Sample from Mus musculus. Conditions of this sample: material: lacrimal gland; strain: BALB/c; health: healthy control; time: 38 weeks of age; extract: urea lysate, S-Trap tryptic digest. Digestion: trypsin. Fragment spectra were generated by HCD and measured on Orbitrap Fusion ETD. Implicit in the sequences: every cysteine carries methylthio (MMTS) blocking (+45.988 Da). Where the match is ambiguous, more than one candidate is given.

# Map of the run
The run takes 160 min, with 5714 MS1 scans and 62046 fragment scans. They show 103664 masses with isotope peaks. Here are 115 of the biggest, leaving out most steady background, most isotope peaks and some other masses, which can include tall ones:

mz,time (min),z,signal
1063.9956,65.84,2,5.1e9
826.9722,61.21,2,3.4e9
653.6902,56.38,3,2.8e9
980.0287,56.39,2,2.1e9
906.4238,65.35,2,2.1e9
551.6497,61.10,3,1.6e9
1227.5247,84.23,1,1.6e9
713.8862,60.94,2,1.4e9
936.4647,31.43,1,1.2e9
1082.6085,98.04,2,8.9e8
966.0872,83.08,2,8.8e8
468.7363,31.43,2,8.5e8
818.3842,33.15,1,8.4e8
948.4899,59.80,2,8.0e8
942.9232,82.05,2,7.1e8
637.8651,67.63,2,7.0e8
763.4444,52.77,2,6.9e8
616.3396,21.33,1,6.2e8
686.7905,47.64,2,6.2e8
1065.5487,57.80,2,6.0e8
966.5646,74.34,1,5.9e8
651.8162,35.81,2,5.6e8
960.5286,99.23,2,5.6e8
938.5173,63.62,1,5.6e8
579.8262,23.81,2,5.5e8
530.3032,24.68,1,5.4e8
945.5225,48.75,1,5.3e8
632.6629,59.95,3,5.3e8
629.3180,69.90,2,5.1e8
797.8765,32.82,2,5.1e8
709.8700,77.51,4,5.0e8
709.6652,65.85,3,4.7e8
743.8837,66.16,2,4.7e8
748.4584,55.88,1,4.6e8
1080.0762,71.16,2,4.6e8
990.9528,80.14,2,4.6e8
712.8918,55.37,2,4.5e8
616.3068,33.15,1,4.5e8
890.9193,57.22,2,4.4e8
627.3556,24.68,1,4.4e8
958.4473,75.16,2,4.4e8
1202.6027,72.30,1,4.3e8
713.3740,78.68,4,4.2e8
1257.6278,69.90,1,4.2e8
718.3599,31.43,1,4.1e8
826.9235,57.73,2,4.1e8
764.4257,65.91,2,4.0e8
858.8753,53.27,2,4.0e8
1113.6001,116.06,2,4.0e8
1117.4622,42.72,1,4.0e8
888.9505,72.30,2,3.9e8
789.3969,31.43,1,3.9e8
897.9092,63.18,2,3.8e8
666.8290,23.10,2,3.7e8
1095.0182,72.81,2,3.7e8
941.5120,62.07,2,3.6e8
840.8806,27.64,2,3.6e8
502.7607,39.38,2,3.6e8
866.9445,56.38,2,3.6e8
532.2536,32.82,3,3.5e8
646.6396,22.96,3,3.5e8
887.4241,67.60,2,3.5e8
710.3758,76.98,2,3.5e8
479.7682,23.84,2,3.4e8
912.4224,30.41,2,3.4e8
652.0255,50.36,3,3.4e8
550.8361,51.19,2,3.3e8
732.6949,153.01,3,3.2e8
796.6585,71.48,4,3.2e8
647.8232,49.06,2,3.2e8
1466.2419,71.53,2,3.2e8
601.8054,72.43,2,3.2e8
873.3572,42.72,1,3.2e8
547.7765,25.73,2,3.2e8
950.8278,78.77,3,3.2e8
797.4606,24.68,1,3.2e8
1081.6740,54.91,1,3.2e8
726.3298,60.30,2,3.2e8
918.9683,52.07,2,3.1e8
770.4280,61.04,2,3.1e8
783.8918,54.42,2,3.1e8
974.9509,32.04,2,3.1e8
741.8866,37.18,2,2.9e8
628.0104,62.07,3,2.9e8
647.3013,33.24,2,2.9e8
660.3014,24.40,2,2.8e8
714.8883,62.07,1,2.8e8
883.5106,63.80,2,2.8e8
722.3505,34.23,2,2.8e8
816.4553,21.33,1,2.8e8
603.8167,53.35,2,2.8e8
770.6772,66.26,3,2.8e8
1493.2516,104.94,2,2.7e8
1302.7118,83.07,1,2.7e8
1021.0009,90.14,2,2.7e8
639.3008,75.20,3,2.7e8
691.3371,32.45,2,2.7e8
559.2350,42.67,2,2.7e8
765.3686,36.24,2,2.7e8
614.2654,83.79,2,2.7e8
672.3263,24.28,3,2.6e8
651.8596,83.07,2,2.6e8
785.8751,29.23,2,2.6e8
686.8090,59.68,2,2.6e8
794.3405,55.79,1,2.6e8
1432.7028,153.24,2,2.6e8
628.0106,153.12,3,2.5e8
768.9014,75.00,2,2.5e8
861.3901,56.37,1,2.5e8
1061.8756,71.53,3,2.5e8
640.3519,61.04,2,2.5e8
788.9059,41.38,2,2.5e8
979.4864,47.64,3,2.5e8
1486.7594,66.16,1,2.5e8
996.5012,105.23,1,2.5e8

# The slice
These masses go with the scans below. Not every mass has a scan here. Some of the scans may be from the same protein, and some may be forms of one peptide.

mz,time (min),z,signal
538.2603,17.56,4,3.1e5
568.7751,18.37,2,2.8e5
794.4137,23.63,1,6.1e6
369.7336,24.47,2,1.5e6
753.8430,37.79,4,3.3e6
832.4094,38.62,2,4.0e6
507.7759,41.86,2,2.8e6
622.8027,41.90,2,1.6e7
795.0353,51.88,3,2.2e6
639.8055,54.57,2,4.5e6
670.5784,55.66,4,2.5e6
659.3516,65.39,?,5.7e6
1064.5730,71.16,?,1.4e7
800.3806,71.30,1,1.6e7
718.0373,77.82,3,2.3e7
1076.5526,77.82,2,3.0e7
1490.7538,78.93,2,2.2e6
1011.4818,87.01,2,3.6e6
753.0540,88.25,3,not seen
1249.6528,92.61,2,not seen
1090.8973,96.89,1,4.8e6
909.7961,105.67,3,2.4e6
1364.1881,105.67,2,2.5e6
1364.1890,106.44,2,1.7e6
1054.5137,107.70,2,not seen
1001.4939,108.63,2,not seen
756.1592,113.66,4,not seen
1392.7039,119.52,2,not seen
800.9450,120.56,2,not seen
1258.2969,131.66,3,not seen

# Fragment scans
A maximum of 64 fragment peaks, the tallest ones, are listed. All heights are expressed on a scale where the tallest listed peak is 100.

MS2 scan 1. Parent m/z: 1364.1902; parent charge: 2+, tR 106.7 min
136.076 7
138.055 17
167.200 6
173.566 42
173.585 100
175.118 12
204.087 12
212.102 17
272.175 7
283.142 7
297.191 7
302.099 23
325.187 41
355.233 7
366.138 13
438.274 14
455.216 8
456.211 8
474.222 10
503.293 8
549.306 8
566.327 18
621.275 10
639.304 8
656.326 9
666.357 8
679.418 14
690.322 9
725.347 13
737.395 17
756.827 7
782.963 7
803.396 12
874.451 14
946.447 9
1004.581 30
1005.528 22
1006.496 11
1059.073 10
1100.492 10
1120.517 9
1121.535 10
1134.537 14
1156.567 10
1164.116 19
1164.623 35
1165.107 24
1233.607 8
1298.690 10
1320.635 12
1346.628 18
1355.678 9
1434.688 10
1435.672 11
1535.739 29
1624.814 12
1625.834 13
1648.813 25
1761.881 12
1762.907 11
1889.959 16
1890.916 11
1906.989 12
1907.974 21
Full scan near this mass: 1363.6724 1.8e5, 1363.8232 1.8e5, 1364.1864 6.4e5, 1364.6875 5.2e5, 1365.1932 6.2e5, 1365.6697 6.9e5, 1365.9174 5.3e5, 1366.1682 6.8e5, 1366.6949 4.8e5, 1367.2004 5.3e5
Likeliest peptide: DDAVPNLIQLITNSVEMHAYTVQR
Confidence in the match: confident
Fragment matches:
m/z 136.076: imm Y
m/z 175.118: y1+
m/z 302.099: b3+
m/z 325.187: int(PNL)
m/z 355.233: int(LIQ)
m/z 438.274: int(PNLI)
m/z 503.293: y4+
m/z 566.327: int(PNLIQ)
m/z 666.357: y5+
m/z 679.418: int(PNLIQL)
m/z 725.347: b7+
m/z 737.395: y6+
m/z 874.451: y7+
m/z 1134.537: y9+
m/z 1164.116: y20++
m/z 1164.623: y20++ isotope
m/z 1233.607: y10+
m/z 1320.635: y11+
m/z 1355.678: precursor-NH3++
m/z 1434.688: y12+
m/z 1535.739: y13+
m/z 1648.813: y14+
m/z 1761.881: y15+
m/z 1889.959: y16+

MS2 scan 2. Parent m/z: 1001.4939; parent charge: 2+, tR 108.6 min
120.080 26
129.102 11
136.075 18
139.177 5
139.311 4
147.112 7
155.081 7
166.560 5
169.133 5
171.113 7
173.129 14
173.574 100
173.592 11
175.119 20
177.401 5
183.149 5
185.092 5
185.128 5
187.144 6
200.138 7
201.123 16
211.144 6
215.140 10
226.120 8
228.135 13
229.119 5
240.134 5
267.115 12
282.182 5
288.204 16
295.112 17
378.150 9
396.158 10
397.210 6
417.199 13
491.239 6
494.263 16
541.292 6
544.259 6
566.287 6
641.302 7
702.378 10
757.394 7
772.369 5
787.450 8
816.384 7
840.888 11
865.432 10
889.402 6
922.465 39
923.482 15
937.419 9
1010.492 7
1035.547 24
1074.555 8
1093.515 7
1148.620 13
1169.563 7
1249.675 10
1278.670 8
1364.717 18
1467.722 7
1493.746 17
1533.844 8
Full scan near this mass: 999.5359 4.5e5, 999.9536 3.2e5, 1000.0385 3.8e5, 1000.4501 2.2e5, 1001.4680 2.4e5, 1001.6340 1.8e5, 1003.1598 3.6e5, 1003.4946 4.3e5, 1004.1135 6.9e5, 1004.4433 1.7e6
Likeliest peptide: M[+15.9949]FTLEDTLLGYIADDLR
Confidence in the match: confident
Fragment matches:
m/z 120.080: imm F
m/z 136.075: imm Y
m/z 175.119: y1+
m/z 267.115: a2+
m/z 288.204: y2+
m/z 295.112: b2+
m/z 378.150: b3-H2O+
m/z 396.158: b3+
m/z 491.239: b4-H2O+
m/z 702.378: y6+
m/z 865.432: y7+
m/z 922.465: y8+
m/z 1035.547: y9+
m/z 1148.620: y10+
m/z 1249.675: y11+
m/z 1364.717: y12+
m/z 1493.746: y13+

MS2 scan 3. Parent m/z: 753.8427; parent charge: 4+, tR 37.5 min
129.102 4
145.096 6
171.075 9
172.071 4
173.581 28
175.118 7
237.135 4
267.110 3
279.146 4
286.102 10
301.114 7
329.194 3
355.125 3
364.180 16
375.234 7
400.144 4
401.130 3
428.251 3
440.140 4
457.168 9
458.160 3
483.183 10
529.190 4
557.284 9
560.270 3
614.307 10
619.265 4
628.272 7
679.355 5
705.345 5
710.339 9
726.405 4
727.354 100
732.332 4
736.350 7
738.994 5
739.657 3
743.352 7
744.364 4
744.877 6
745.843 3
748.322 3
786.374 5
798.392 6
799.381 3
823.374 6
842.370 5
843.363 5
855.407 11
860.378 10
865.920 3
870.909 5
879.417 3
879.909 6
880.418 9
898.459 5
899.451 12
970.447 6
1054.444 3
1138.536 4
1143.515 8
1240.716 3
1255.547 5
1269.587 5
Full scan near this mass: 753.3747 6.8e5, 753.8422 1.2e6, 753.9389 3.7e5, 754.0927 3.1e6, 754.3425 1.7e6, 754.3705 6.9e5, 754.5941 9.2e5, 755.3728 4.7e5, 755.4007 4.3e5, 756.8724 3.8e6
Likeliest peptide: none found

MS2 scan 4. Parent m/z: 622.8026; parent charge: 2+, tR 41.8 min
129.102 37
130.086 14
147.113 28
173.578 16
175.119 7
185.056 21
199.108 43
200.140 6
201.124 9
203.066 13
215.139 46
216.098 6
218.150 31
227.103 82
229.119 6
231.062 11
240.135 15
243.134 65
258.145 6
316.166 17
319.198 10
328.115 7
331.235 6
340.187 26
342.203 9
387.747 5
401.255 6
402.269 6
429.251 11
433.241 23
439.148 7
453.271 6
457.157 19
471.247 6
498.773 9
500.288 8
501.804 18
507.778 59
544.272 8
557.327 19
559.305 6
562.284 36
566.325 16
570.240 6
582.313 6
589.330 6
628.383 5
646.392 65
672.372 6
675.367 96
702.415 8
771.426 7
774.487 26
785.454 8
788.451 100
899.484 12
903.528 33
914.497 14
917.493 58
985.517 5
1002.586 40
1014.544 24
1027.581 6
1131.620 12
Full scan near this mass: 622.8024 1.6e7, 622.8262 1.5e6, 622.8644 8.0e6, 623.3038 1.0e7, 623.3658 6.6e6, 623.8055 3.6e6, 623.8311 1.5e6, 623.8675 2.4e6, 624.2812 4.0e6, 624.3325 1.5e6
Likeliest peptide: DDPEILENTAK
Confidence in the match: confident
Fragment matches:
m/z 129.102: y1-H2O+
m/z 130.086: y1-NH3+
m/z 147.113: y1+
m/z 199.108: int(PE-CO)
m/z 200.140: y2-H2O+
m/z 201.124: y2-NH3+
m/z 203.066: a2+
m/z 216.098: int(NT)
m/z 218.150: y2+
m/z 227.103: int(PE)
m/z 231.062: b2+
m/z 319.198: y3+
m/z 328.115: b3+
m/z 340.187: int(PEI)
m/z 433.241: y4+
m/z 439.148: b4-H2O+
m/z 453.271: int(PEIL)
m/z 457.157: b4+
m/z 498.773: y9-H2O++
m/z 507.778: y9++
m/z 544.272: y5-H2O+
m/z 562.284: y5+
m/z 570.240: b5+
m/z 582.313: int(PEILE)
m/z 675.367: y6+
m/z 771.426: y7-NH3+
m/z 788.451: y7+
m/z 899.484: y8-H2O+
m/z 917.493: y8+
m/z 1014.544: y9+
Further peaks fit a co-eluting peptide: IEVEKPFAIAK (2+), giving b2+ 243.134, y3+ 331.235, b3+ 342.203, y4+ 402.269, b4+ 471.247, y6+ 646.392, y7+ 774.487, y8+ 903.528, b8+ 914.497, b9+ 1027.581

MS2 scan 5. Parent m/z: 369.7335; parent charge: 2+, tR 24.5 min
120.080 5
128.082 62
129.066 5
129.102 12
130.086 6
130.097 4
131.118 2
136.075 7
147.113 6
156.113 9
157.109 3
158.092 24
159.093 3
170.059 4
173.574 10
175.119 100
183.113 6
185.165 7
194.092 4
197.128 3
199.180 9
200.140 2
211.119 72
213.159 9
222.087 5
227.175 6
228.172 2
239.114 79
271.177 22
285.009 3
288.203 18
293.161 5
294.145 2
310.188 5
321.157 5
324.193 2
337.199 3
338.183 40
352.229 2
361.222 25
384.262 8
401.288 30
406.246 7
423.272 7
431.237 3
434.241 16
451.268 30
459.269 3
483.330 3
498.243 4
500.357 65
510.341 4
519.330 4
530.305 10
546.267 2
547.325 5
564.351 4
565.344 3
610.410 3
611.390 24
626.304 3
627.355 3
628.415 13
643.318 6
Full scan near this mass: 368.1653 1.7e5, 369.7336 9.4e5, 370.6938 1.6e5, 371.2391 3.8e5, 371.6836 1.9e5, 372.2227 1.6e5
Likeliest peptide: GAKPPLR
Confidence in the match: leaning
Fragment matches:
m/z 129.066: b2+
m/z 157.109: y1-H2O+
m/z 158.092: y1-NH3+
m/z 175.119: y1+
m/z 271.177: y2-NH3+
m/z 288.203: y2+
m/z 361.222: precursor-NH3++
m/z 423.272: a5+
m/z 434.241: b5-NH3+
m/z 451.268: b5+
m/z 547.325: b6-NH3+
m/z 564.351: b6+
m/z 610.410: y5+

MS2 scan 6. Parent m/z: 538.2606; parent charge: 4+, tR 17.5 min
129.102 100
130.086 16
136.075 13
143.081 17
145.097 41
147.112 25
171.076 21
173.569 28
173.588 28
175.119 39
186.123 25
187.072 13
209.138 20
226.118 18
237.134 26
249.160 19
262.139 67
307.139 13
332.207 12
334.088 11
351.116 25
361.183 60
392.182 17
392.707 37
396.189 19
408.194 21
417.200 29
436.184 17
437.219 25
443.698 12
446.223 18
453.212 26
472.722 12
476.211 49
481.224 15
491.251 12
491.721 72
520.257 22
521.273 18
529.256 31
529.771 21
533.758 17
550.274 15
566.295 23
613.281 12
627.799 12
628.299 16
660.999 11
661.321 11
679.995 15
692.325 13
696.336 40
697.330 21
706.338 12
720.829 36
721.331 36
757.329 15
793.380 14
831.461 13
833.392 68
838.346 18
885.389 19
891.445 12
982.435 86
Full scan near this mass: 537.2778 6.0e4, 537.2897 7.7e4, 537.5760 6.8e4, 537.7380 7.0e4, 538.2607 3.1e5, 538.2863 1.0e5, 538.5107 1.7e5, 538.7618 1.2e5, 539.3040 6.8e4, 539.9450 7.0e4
Likeliest peptide: KGEESIGQDLGSEKPTESMK
Confidence in the match: fairly confident
Fragment matches:
m/z 129.102: y1-H2O+
m/z 130.086: y1-NH3+
m/z 147.112: y1+
m/z 186.123: b2+
m/z 472.722: b9++
m/z 476.211: y4-H2O+
m/z 520.257: b10-H2O++
m/z 529.256: b10++
m/z 533.758: precursor-H2O++++
m/z 661.321: y12++
m/z 692.325: y6+
m/z 721.331: b14-NH3++

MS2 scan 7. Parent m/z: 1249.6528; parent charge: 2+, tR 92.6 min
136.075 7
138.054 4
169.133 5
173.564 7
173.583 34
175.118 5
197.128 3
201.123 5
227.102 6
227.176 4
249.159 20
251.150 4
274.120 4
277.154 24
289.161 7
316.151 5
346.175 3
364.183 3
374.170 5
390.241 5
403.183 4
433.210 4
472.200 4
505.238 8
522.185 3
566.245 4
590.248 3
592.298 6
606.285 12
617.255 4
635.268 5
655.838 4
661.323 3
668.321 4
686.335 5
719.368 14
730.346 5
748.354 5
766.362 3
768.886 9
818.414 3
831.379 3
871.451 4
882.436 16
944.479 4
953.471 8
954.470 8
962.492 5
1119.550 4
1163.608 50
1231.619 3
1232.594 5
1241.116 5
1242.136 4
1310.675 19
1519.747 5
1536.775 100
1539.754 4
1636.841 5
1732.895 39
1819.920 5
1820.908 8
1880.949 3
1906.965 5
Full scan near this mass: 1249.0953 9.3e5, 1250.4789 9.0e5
Likeliest peptide: unassigned
Some peaks fit a peptide that may have been co-isolated: YILSDSSPVPEFPLAYLTSENR (2+), giving y1+ 175.118, b2+ 277.154, y2+ 289.161, b3+ 390.241, y4+ 505.238, b5+ 592.298, y5+ 606.285, y6+ 719.368, b7+ 766.362, y7+ 882.436, y8+ 953.471, y10+ 1163.608, y11+ 1310.675, y13+ 1536.775, y15+ 1732.895, y16+ 1819.920, y17+ 1906.965

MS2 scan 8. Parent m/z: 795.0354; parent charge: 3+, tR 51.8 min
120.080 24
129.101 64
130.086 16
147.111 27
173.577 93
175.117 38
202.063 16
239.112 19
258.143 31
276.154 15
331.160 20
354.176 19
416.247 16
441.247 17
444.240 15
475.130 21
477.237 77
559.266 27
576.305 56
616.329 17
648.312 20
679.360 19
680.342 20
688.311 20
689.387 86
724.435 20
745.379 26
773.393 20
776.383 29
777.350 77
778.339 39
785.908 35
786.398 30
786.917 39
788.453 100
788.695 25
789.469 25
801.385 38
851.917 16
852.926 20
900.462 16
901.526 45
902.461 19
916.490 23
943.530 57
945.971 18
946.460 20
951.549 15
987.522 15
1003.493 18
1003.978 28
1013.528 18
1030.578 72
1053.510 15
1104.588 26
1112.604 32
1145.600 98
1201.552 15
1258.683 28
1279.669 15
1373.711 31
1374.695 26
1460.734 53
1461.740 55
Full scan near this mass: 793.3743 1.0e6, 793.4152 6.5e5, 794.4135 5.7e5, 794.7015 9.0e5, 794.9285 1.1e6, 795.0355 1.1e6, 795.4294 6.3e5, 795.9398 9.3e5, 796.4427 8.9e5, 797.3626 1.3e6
Likeliest peptide: QCVDSTLTEEDKAHATAFIEK via the M+1 peak
Confidence in the match: fairly confident
Fragment matches:
m/z 120.080: imm F
m/z 129.101: y1-H2O+
m/z 130.086: y1-NH3+
m/z 147.111: y1+
m/z 258.143: y2-H2O+
m/z 276.154: y2+
m/z 475.130: b4-NH3+
m/z 680.342: y12++
m/z 786.398: y14-H2O++
m/z 788.695: precursor-H2O+++
m/z 902.461: y16++
m/z 916.490: y8+
m/z 945.971: y17++
m/z 987.522: y9+
m/z 1003.493: y18++

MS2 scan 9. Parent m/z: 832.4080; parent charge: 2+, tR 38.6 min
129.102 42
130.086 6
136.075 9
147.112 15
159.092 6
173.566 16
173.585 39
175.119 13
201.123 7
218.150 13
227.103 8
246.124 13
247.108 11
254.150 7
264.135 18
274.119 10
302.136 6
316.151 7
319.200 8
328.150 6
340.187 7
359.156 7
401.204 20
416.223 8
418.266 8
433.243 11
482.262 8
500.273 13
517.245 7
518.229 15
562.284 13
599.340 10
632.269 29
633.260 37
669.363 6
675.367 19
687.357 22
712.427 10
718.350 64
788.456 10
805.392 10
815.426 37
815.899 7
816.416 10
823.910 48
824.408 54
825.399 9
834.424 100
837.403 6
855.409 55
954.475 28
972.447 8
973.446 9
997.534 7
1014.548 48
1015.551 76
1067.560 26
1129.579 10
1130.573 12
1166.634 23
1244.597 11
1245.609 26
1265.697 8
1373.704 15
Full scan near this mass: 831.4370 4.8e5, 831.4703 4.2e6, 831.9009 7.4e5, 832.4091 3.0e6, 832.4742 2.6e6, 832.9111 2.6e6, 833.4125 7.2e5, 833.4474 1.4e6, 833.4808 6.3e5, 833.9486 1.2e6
Against scan 4, this peptide measures about 419.21 Da heavier. Recurring here: scan 4's y1+, y2+, y3+, y4+, y5+, y6+, y7+ and y9+.
Likeliest peptide: QYKDDPEILENTAK
Confidence in the match: confident
Fragment matches:
m/z 129.102: y1-H2O+
m/z 130.086: y1-NH3+
m/z 136.075: imm Y
m/z 147.112: y1+
m/z 201.123: y2-NH3+
m/z 218.150: y2+
m/z 264.135: a2+
m/z 274.119: b2-H2O+
m/z 319.200: y3+
m/z 340.187: int(PEI)
m/z 359.156: int(KDD)
m/z 433.243: y4+
m/z 517.245: b4-H2O+
m/z 518.229: b4-NH3+
m/z 562.284: y5+
m/z 632.269: b5-H2O+
m/z 633.260: b5-NH3+
m/z 675.367: y6+
m/z 788.456: y7+
m/z 823.910: precursor-NH3++
m/z 824.408: precursor-NH3++ isotope
m/z 972.447: b8-NH3+
m/z 973.446: b8-NH3+ isotope
m/z 997.534: y9-NH3+
m/z 1014.548: y9+
m/z 1129.579: y10+
m/z 1130.573: y10+ isotope
m/z 1244.597: y11+

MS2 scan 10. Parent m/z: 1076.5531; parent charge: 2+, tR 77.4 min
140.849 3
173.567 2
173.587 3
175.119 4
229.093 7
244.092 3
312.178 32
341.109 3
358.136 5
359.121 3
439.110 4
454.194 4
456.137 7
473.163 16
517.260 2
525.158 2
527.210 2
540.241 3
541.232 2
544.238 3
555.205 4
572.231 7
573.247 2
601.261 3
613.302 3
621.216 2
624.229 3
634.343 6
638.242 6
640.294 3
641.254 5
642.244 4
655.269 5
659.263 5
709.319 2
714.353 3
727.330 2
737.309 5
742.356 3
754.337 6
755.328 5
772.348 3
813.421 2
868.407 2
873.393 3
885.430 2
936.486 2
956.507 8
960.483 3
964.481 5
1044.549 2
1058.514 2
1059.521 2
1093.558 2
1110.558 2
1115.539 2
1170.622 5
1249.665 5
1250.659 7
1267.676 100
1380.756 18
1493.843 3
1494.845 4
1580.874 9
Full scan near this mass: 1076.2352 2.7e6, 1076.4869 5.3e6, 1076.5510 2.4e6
Likeliest peptide: NNEDVSIIPPLFTVSVDHR
Confidence in the match: confident
Fragment matches:
m/z 175.119: y1+
m/z 229.093: b2+
m/z 244.092: int(NE)
m/z 312.178: y2+
m/z 341.109: b3-NH3+
m/z 358.136: b3+
m/z 359.121: int(NED)
m/z 456.137: b4-NH3+
m/z 473.163: b4+
m/z 544.238: a5+
m/z 555.205: b5-NH3+
m/z 572.231: b5+
m/z 613.302: y5+
m/z 634.343: y11++
m/z 641.254: b6-H2O+
m/z 659.263: b6+
m/z 754.337: b7-H2O+
m/z 772.348: b7+
m/z 813.421: y7+
m/z 868.407: b8-NH3+
m/z 885.430: b8+
m/z 960.483: y8+
m/z 964.481: b9-H2O+
m/z 1170.622: y10+
m/z 1249.665: y11-H2O+
m/z 1250.659: y11-NH3+
m/z 1267.676: y11+
m/z 1380.756: y12+
m/z 1493.843: y13+
m/z 1494.845: y13+ isotope
m/z 1580.874: y14+

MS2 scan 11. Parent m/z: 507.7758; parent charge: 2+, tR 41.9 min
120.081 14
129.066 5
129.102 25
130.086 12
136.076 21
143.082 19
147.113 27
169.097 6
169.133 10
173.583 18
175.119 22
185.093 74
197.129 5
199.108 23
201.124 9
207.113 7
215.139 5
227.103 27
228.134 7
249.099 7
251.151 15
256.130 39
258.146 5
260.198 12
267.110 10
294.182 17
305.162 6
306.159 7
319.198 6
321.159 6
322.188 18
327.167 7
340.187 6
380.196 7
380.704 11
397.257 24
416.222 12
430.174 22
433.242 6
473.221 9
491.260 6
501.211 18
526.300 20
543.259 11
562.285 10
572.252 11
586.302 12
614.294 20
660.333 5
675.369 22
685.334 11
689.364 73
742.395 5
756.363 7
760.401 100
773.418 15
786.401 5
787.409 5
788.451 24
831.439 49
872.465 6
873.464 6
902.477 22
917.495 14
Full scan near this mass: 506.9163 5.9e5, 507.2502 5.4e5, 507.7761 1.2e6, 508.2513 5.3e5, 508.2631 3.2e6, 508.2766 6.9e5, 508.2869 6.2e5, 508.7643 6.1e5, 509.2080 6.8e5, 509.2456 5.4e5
Relative to scan 4, the neutral mass is about 230.05 Da lighter. Recurring here: scan 4's y1+, y3+, y4+, y5+, y6+, y7+ and y8+. Shifted by that mass: that scan's b4+ to 227.103 (b2+ here), b5+ to 340.187 (b3+ here).
Likeliest peptide: PEILENTAK
Confidence in the match: confident
Fragment matches:
m/z 129.102: y1-H2O+
m/z 130.086: y1-NH3+
m/z 147.113: y1+
m/z 199.108: a2+
m/z 201.124: y2-NH3+
m/z 227.103: b2+
m/z 319.198: y3+
m/z 340.187: b3+
m/z 433.242: y4+
m/z 562.285: y5+
m/z 675.369: y6+
m/z 788.451: y7+
m/z 917.495: y8+

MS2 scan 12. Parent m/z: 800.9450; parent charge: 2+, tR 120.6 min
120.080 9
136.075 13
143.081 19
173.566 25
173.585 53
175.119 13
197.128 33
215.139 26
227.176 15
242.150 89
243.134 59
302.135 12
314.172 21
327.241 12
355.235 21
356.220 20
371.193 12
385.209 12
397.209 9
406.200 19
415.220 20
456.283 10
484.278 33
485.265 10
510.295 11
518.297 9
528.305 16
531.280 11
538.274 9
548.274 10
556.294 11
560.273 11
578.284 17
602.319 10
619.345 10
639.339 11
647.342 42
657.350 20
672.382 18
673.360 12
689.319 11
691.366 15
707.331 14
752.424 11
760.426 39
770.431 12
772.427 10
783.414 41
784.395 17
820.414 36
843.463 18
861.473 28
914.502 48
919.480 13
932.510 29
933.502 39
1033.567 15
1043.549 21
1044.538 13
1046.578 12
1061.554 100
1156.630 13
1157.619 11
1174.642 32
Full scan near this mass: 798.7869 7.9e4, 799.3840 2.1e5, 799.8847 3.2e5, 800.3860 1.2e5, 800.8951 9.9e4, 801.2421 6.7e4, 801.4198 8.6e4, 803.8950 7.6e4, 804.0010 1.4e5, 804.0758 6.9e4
Likeliest peptide: no confident match

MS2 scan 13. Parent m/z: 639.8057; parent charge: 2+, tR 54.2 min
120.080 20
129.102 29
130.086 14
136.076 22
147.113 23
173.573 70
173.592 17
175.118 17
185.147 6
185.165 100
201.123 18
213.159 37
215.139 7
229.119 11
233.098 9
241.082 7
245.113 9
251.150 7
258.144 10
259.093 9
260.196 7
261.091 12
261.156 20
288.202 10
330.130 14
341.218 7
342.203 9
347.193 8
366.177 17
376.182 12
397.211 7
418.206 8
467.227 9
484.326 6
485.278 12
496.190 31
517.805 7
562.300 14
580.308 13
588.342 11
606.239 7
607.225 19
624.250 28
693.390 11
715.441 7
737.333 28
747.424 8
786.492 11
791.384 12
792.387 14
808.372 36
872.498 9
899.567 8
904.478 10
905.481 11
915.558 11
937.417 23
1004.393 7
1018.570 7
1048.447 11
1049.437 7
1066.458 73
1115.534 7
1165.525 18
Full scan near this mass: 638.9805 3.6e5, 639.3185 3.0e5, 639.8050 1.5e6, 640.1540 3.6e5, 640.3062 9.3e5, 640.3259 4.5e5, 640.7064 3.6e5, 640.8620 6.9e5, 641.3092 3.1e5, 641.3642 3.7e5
Likeliest peptide: LVEEAIQCAEK
Confidence in the match: confident
Fragment matches:
m/z 129.102: y1-H2O+
m/z 130.086: y1-NH3+
m/z 147.113: y1+
m/z 185.165: a2+
m/z 201.123: int(VE-CO)
m/z 213.159: b2+
m/z 229.119: int(VE)
m/z 241.082: int(EE-H2O)
m/z 258.144: y2-H2O+
m/z 259.093: int(EE)
m/z 330.130: int(EEA)
m/z 342.203: b3+
m/z 347.193: y3+
m/z 496.190: y4+
m/z 606.239: y5-H2O+
m/z 607.225: y5-NH3+
m/z 624.250: y5+
m/z 737.333: y6+
m/z 808.372: y7+
m/z 937.417: y8+
m/z 1048.447: y9-H2O+
m/z 1049.437: y9-NH3+
m/z 1066.458: y9+
m/z 1165.525: y10+

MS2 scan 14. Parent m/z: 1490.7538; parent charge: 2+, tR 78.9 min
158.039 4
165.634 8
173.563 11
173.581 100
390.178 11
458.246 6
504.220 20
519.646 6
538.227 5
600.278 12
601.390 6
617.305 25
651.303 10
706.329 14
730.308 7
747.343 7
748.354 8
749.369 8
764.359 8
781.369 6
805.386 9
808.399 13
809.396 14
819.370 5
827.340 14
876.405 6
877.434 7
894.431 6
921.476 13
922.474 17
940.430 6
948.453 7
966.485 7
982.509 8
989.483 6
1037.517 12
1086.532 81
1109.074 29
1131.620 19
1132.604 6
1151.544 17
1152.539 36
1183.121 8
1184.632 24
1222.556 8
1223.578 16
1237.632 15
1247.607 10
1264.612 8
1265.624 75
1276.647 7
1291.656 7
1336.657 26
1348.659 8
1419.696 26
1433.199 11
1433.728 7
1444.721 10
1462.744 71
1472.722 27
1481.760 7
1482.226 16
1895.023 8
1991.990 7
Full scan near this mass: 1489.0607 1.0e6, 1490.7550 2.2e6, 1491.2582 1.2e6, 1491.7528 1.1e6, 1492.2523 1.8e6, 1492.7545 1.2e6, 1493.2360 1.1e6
Likeliest peptide: NFQNIFPPSATLHLSNIPPSVSEDDLK
Confidence in the match: fairly confident
Fragment matches:
m/z 390.178: b3+
m/z 504.220: b4+
m/z 600.278: b5-NH3+
m/z 617.305: b5+
m/z 706.329: y6+
m/z 747.343: b6-NH3+
m/z 764.359: b6+
m/z 805.386: y7+
m/z 989.483: y9+
m/z 1086.532: y10+
m/z 1109.074: y21++
m/z 1237.632: b23-NH3++
m/z 1433.728: y26++
m/z 1481.760: precursor-H2O++
m/z 1482.226: precursor-NH3++

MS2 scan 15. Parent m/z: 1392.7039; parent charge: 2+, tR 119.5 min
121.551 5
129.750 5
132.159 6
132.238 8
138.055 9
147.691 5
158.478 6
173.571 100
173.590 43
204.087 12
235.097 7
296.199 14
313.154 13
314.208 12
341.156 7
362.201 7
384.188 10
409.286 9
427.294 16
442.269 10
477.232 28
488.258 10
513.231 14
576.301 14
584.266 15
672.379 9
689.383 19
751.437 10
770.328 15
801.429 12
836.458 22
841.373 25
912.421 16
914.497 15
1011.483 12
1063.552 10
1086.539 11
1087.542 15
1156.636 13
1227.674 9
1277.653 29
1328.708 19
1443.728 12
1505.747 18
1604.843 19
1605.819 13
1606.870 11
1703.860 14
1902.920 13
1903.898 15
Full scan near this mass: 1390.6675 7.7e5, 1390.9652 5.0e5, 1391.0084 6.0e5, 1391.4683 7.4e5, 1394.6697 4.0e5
Likeliest peptide: LSILLDQVAEMQDELSYFLVDSAGK
Confidence in the match: fairly confident
Fragment matches:
m/z 296.199: b3-H2O+
m/z 314.208: b3+
m/z 362.201: y4+
m/z 409.286: b4-H2O+
m/z 427.294: b4+
m/z 477.232: y5+
m/z 576.301: y6+
m/z 689.383: y7+
m/z 836.458: y8+
m/z 1086.539: y10+
m/z 1087.542: y10+ isotope
m/z 1443.728: y13+

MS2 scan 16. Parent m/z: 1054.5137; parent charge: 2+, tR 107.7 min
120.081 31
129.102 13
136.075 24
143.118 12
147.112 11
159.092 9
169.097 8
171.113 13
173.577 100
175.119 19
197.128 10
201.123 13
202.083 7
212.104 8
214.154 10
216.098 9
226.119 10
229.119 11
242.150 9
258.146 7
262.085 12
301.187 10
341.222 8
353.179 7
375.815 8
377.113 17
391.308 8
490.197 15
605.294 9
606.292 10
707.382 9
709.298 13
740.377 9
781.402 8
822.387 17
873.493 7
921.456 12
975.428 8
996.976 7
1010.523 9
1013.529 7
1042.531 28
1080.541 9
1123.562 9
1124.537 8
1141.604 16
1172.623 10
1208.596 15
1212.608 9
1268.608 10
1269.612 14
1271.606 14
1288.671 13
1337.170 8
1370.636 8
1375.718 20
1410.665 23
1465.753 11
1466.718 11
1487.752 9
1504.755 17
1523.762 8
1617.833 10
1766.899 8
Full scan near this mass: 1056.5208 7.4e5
Likeliest peptide: NM[+15.9949]DLLESFVSTFSFQGLR via the M+1 peak
Confidence in the match: confident
Fragment matches:
m/z 120.081: imm F
m/z 175.119: y1+
m/z 262.085: b2+
m/z 377.113: b3+
m/z 490.197: b4+
m/z 707.382: y6+
m/z 1042.531: y9+
m/z 1141.604: y10+
m/z 1288.671: y11+
m/z 1375.718: y12+
m/z 1504.755: y13+
m/z 1617.833: y14+

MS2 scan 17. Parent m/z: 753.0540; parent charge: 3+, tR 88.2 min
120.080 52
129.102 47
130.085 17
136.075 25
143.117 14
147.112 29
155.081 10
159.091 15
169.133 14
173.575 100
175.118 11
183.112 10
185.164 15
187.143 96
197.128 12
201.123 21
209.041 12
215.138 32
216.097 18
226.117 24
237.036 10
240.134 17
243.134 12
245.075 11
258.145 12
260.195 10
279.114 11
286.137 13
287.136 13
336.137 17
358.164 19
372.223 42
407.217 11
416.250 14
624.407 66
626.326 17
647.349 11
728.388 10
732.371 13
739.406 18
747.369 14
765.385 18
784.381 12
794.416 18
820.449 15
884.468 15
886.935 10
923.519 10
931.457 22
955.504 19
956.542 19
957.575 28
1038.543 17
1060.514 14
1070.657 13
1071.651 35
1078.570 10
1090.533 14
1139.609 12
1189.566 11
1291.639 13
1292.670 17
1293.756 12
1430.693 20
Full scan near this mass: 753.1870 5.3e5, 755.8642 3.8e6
Likeliest peptide: KELDELVGAIEEHFFQPQK
Confidence in the match: confident
Fragment matches:
m/z 120.080: imm F
m/z 129.102: y1-H2O+
m/z 130.085: y1-NH3+
m/z 147.112: y1+
m/z 240.134: b2-H2O+
m/z 258.145: b2+
m/z 372.223: y3+
m/z 647.349: y5+
m/z 728.388: b6+
m/z 732.371: b13++
m/z 747.369: precursor-NH3+++
m/z 765.385: y13++
m/z 794.416: y6+
m/z 884.468: b8+
m/z 955.504: b9+
m/z 1060.514: y8+
m/z 1189.566: y9+
m/z 1430.693: y12+

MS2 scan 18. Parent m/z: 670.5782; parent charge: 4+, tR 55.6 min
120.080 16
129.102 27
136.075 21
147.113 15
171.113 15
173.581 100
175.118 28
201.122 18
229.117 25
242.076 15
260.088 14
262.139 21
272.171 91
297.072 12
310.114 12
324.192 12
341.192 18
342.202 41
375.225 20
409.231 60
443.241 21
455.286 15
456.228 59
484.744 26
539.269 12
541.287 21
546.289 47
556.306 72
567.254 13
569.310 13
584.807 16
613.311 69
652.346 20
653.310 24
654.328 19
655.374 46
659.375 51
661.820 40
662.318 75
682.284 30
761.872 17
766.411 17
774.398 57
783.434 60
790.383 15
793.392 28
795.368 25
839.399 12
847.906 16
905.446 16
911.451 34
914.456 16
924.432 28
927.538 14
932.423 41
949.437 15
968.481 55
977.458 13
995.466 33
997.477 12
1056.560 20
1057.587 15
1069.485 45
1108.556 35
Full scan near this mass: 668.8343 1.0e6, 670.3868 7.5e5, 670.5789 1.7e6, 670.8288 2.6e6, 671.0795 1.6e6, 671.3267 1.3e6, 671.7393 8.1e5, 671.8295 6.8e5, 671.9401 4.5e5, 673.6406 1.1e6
Likeliest peptide: KENALVQMADGSQAQLAMSHLN[+0.9840]GHK
Confidence in the match: confident
Fragment matches:
m/z 129.102: y1-H2O+
m/z 147.113: y1+
m/z 242.076: int(DGS-H2O)
m/z 260.088: int(DGS)
m/z 310.114: int(N[+0.9840]GH)
m/z 341.192: y3+
m/z 484.744: b9-NH3++
m/z 556.306: b5+
m/z 569.310: y5+
m/z 654.328: y12++
m/z 655.374: b6+
m/z 761.872: y14++
m/z 766.411: b7-NH3+
m/z 783.434: b7+
m/z 790.383: y15++
m/z 793.392: y7+
m/z 847.906: y16++
m/z 924.432: y8+
m/z 968.481: b9-NH3+
m/z 977.458: y9-H2O+
m/z 995.466: y9+
m/z 1108.556: y10+

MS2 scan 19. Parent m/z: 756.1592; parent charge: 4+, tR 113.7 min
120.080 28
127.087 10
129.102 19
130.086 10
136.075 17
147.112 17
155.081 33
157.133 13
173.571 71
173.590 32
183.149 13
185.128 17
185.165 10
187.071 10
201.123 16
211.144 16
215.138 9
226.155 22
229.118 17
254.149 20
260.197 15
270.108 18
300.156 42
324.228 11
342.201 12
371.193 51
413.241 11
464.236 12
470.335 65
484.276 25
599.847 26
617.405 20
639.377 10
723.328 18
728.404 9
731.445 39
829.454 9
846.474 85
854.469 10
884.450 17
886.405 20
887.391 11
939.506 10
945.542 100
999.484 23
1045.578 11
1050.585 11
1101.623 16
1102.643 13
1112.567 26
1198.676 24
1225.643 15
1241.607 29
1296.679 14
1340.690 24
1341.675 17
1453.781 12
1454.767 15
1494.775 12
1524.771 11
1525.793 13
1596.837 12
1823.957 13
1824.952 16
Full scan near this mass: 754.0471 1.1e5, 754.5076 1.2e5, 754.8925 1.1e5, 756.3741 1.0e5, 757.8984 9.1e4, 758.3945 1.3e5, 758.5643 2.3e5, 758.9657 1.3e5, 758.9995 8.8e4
Likeliest peptide: ADIALVELLYHVEELDPGVVDNFPLLK
Confidence in the match: confident
Fragment matches:
m/z 120.080: imm F
m/z 127.087: int(PG-CO)
m/z 129.102: y1-H2O+
m/z 130.086: y1-NH3+
m/z 136.075: imm Y
m/z 147.112: y1+
m/z 155.081: int(PG)
m/z 157.133: int(IA-CO)
m/z 183.149: int(PL-CO)
m/z 185.128: int(IA)
m/z 187.071: b2+
m/z 201.123: int(DI-CO)
m/z 211.144: int(PL)
m/z 229.118: int(DI)
m/z 254.149: int(PGV)
m/z 260.197: y2+
m/z 270.108: int(DPG)
m/z 300.156: b3+
m/z 324.228: int(PLL)
m/z 342.201: int(LVE)
m/z 371.193: b4+
m/z 413.241: int(DIAL)
m/z 470.335: y4+
m/z 484.276: b5+
m/z 599.847: y11++
m/z 617.405: y5+
m/z 731.445: y6+
m/z 829.454: y7-NH3+
m/z 846.474: y7+
m/z 945.542: y8+
m/z 1101.623: b10+
m/z 1198.676: y11+
m/z 1296.679: y12-NH3+
m/z 1823.957: b16+
m/z 1824.952: b16+ isotope

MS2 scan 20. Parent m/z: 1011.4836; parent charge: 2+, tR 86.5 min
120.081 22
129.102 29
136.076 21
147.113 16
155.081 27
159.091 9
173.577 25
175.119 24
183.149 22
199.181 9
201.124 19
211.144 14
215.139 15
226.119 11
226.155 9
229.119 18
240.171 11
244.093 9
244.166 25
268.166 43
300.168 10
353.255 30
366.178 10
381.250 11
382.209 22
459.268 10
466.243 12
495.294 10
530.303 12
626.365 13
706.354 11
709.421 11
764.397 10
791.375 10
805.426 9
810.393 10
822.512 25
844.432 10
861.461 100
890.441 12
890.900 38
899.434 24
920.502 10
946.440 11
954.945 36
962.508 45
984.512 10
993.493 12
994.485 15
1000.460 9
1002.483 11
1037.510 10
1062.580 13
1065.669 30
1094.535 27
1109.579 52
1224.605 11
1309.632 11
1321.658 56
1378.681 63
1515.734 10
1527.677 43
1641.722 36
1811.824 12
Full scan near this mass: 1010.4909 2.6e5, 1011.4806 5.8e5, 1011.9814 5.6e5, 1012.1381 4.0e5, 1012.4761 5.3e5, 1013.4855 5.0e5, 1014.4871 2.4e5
Likeliest peptide: LPGINCGPDFTPSFANLGR
Confidence in the match: confident
Fragment matches:
m/z 120.081: imm F
m/z 155.081: int(PG)
m/z 175.119: y1+
m/z 183.149: a2+
m/z 211.144: b2+
m/z 240.171: a3+
m/z 268.166: b3+
m/z 353.255: a4+
m/z 381.250: b4+
m/z 382.209: int(PGIN)
m/z 459.268: y4+
m/z 495.294: b5+
m/z 530.303: y5+
m/z 844.432: y8-NH3+
m/z 861.461: y8+
m/z 954.945: y18++
m/z 962.508: y9+
m/z 1002.483: precursor-H2O++
m/z 1109.579: y10+
m/z 1224.605: y11+
m/z 1321.658: y12+
m/z 1378.681: y13+
m/z 1527.677: y14+
m/z 1641.722: y15+
m/z 1811.824: y17+

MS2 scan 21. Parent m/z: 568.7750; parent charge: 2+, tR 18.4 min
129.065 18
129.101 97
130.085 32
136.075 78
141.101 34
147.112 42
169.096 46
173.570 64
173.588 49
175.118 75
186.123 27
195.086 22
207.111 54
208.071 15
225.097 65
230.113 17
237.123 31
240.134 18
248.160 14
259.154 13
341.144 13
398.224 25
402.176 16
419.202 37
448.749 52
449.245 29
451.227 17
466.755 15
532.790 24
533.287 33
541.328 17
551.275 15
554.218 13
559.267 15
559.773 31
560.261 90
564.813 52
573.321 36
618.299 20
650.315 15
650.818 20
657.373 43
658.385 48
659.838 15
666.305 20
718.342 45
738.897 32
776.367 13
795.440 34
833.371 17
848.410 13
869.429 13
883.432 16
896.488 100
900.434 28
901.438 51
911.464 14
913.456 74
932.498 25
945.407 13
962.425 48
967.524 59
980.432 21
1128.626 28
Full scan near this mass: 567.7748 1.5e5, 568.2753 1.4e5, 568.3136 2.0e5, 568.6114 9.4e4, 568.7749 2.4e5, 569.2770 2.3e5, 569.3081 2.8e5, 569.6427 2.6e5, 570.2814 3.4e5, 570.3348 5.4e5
Likeliest peptide: RFDAQTGADR
Confidence in the match: confident
Fragment matches:
m/z 175.118: y1+
m/z 402.176: b3-NH3+
m/z 419.202: b3+
m/z 559.773: precursor-H2O++
m/z 560.261: precursor-NH3++
m/z 618.299: b5+
m/z 718.342: y7+
m/z 776.367: b7+
m/z 833.371: y8+
m/z 945.407: b9-NH3+
m/z 962.425: b9+
m/z 980.432: y9+
Further peaks fit a co-eluting peptide: GATYGKPVHHGVNQLK (3+), giving b2+ 129.065, y1+ 147.112, b3+ 230.113, y6+ 658.385, y7+ 795.440, b9+ 911.464, y8+ 932.498, y10+ 1128.626

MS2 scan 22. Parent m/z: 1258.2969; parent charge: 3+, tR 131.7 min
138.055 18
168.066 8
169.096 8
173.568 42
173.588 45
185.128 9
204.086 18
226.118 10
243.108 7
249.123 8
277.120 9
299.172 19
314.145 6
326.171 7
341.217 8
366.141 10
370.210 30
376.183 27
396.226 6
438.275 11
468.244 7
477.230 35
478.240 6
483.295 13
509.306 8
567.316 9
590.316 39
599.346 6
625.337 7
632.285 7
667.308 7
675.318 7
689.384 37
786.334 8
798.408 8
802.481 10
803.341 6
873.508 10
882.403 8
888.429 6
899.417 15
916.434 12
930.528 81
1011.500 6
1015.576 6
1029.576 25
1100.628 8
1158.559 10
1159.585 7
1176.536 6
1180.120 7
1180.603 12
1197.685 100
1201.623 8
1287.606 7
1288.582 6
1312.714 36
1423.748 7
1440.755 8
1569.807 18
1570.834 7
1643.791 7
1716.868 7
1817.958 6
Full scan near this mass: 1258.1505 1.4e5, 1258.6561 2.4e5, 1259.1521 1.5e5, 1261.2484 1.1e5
Likeliest peptide: ALNALCNGLIEELNQALETFEQDPAVGAIVLTGGDK
Confidence in the match: confident
Fragment matches:
m/z 169.096: int(PA)
m/z 185.128: b2+
m/z 243.108: int(NQ)
m/z 249.123: int(TF)
m/z 277.120: int(FE)
m/z 299.172: b3+
m/z 314.145: int(NQA)
m/z 341.217: int(VGAI)
m/z 370.210: b4+
m/z 376.183: y4+
m/z 396.226: int(PAVGA)
m/z 477.230: y5+
m/z 483.295: b5+
m/z 509.306: int(PAVGAI)
m/z 590.316: y6+
m/z 599.346: y13++
m/z 632.285: b6+
m/z 689.384: y7+
m/z 786.334: b8-NH3+
m/z 802.481: y8+
m/z 803.341: b8+
m/z 873.508: y9+
m/z 899.417: b9-NH3+
m/z 916.434: b9+
m/z 930.528: y10+
m/z 1011.500: b10-H2O+
m/z 1029.576: y11+
m/z 1100.628: y12+
m/z 1158.559: b11+
m/z 1197.685: y13+
m/z 1287.606: b12+
m/z 1312.714: y14+
m/z 1423.748: y15-NH3+
m/z 1440.755: y15+
m/z 1569.807: y16+
m/z 1716.868: y17+
m/z 1817.958: y18+

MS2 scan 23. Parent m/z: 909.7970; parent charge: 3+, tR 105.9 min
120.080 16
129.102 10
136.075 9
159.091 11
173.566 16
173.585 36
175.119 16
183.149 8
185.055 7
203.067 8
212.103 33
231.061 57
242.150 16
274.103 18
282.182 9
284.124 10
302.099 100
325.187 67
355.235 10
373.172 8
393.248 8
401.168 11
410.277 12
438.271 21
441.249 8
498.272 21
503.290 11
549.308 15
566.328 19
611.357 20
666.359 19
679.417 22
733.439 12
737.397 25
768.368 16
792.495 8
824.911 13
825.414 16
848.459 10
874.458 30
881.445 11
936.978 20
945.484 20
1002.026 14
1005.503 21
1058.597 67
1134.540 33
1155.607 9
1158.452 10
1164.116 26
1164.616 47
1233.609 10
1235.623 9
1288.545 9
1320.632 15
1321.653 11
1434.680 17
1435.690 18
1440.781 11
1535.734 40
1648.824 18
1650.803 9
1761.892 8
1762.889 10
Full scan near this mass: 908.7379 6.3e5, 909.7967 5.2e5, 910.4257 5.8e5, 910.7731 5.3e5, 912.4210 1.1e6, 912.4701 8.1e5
Same neutral mass as scan 1, in a different charge state. Recurring here: scan 1's y9+, y10+, y11+, y12+, y13+, y14+, y15+ and y20++.
Likeliest peptide: DDAVPNLIQLITNSVEMHAYTVQR
Confidence in the match: confident
Fragment matches:
m/z 136.075: imm Y
m/z 175.119: y1+
m/z 203.067: a2+
m/z 212.103: int(PN)
m/z 231.061: b2+
m/z 242.150: int(IQ)
m/z 274.103: a3+
m/z 302.099: b3+
m/z 325.187: int(PNL)
m/z 355.235: int(LIQ)
m/z 373.172: a4+
m/z 401.168: b4+
m/z 438.271: int(PNLI)
m/z 503.290: y4+
m/z 566.328: int(PNLIQ)
m/z 666.359: y5+
m/z 679.417: int(PNLIQL)
m/z 737.397: y6+
m/z 768.368: y13++
m/z 824.911: y14++
m/z 825.414: y14++ isotope
m/z 874.458: y7+
m/z 881.445: y15++
m/z 936.978: y16-NH3++
m/z 945.484: y16++
m/z 1002.026: y17++
m/z 1005.503: y8+
m/z 1134.540: y9+
m/z 1155.607: y20-NH3++
m/z 1164.116: y20++
m/z 1164.616: y20++ isotope
m/z 1233.609: y10+
m/z 1320.632: y11+
m/z 1434.680: y12+
m/z 1435.690: y12+ isotope
m/z 1535.734: y13+
m/z 1648.824: y14+
m/z 1761.892: y15+
m/z 1762.889: y15+ isotope

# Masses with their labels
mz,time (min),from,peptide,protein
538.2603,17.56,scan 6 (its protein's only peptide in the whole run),KGEESIGQDLGSEKPTESMK,Ccdc180 (rests on one peptide)
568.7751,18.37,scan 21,RFDAQTGADR,Psmc4
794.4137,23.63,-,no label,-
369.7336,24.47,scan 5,GAKPPLR (uncertain),"Edem3, if the peptide is right"
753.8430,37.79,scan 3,no label,-
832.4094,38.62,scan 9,QYKDDPEILENTAK,Scgb1b3
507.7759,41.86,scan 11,PEILENTAK,Scgb1b3
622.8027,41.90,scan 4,DDPEILENTAK,Scgb1b3
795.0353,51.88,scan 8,QCVDSTLTEEDKAHATAFIEK via the M+1 peak,Scgb1b3
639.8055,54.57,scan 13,LVEEAIQCAEK,Echs1
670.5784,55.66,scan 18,KENALVQMADGSQAQLAMSHLN[+0.9840]GHK,Ptbp1
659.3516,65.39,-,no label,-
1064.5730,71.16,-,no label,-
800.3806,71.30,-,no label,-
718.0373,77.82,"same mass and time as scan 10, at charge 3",NNEDVSIIPPLFTVSVDHR,Ssr4
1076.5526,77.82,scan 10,NNEDVSIIPPLFTVSVDHR,Ssr4
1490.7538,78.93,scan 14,NFQNIFPPSATLHLSNIPPSVSEDDLK,Ptbp1
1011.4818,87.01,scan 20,LPGINCGPDFTPSFANLGR,Eif4g1
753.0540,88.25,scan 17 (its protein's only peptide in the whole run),KELDELVGAIEEHFFQPQK,Pgm2 (rests on one peptide)
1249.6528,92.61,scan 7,no label,-
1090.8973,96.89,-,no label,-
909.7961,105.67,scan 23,DDAVPNLIQLITNSVEMHAYTVQR,Ap1g1
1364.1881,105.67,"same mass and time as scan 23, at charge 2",DDAVPNLIQLITNSVEMHAYTVQR,Ap1g1
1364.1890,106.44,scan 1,DDAVPNLIQLITNSVEMHAYTVQR,Ap1g1
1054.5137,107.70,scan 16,NM[+15.9949]DLLESFVSTFSFQGLR via the M+1 peak,Gbf1
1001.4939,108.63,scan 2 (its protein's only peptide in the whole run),M[+15.9949]FTLEDTLLGYIADDLR,Cd38 (rests on one peptide)
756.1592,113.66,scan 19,ADIALVELLYHVEELDPGVVDNFPLLK,Gsta3
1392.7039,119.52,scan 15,LSILLDQVAEMQDELSYFLVDSAGK,Sacm1l
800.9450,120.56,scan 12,no label,-
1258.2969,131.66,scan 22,ALNALCNGLIEELNQALETFEQDPAVGAIVLTGGDK,Echs1

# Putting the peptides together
- Scans 4, 8, 9 and 11: 4 peptides of ABPA3 (Scgb1b3, J3QJY4). These scans cover residues 50-63 and 66-86 of its 93 residues.
- Scans 13 and 22: 2 peptides of Enoyl-CoA hydratase, mitochondrial (Echs1, Q8BH95). These scans cover residues 57-92 and 218-228 of its 290 residues.
- Scans 14 and 18: 2 peptides of Polypyrimidine tract-binding protein 1 (Ptbp1, P17225). These scans cover residues 398-422 and 469-495 of its 555 residues.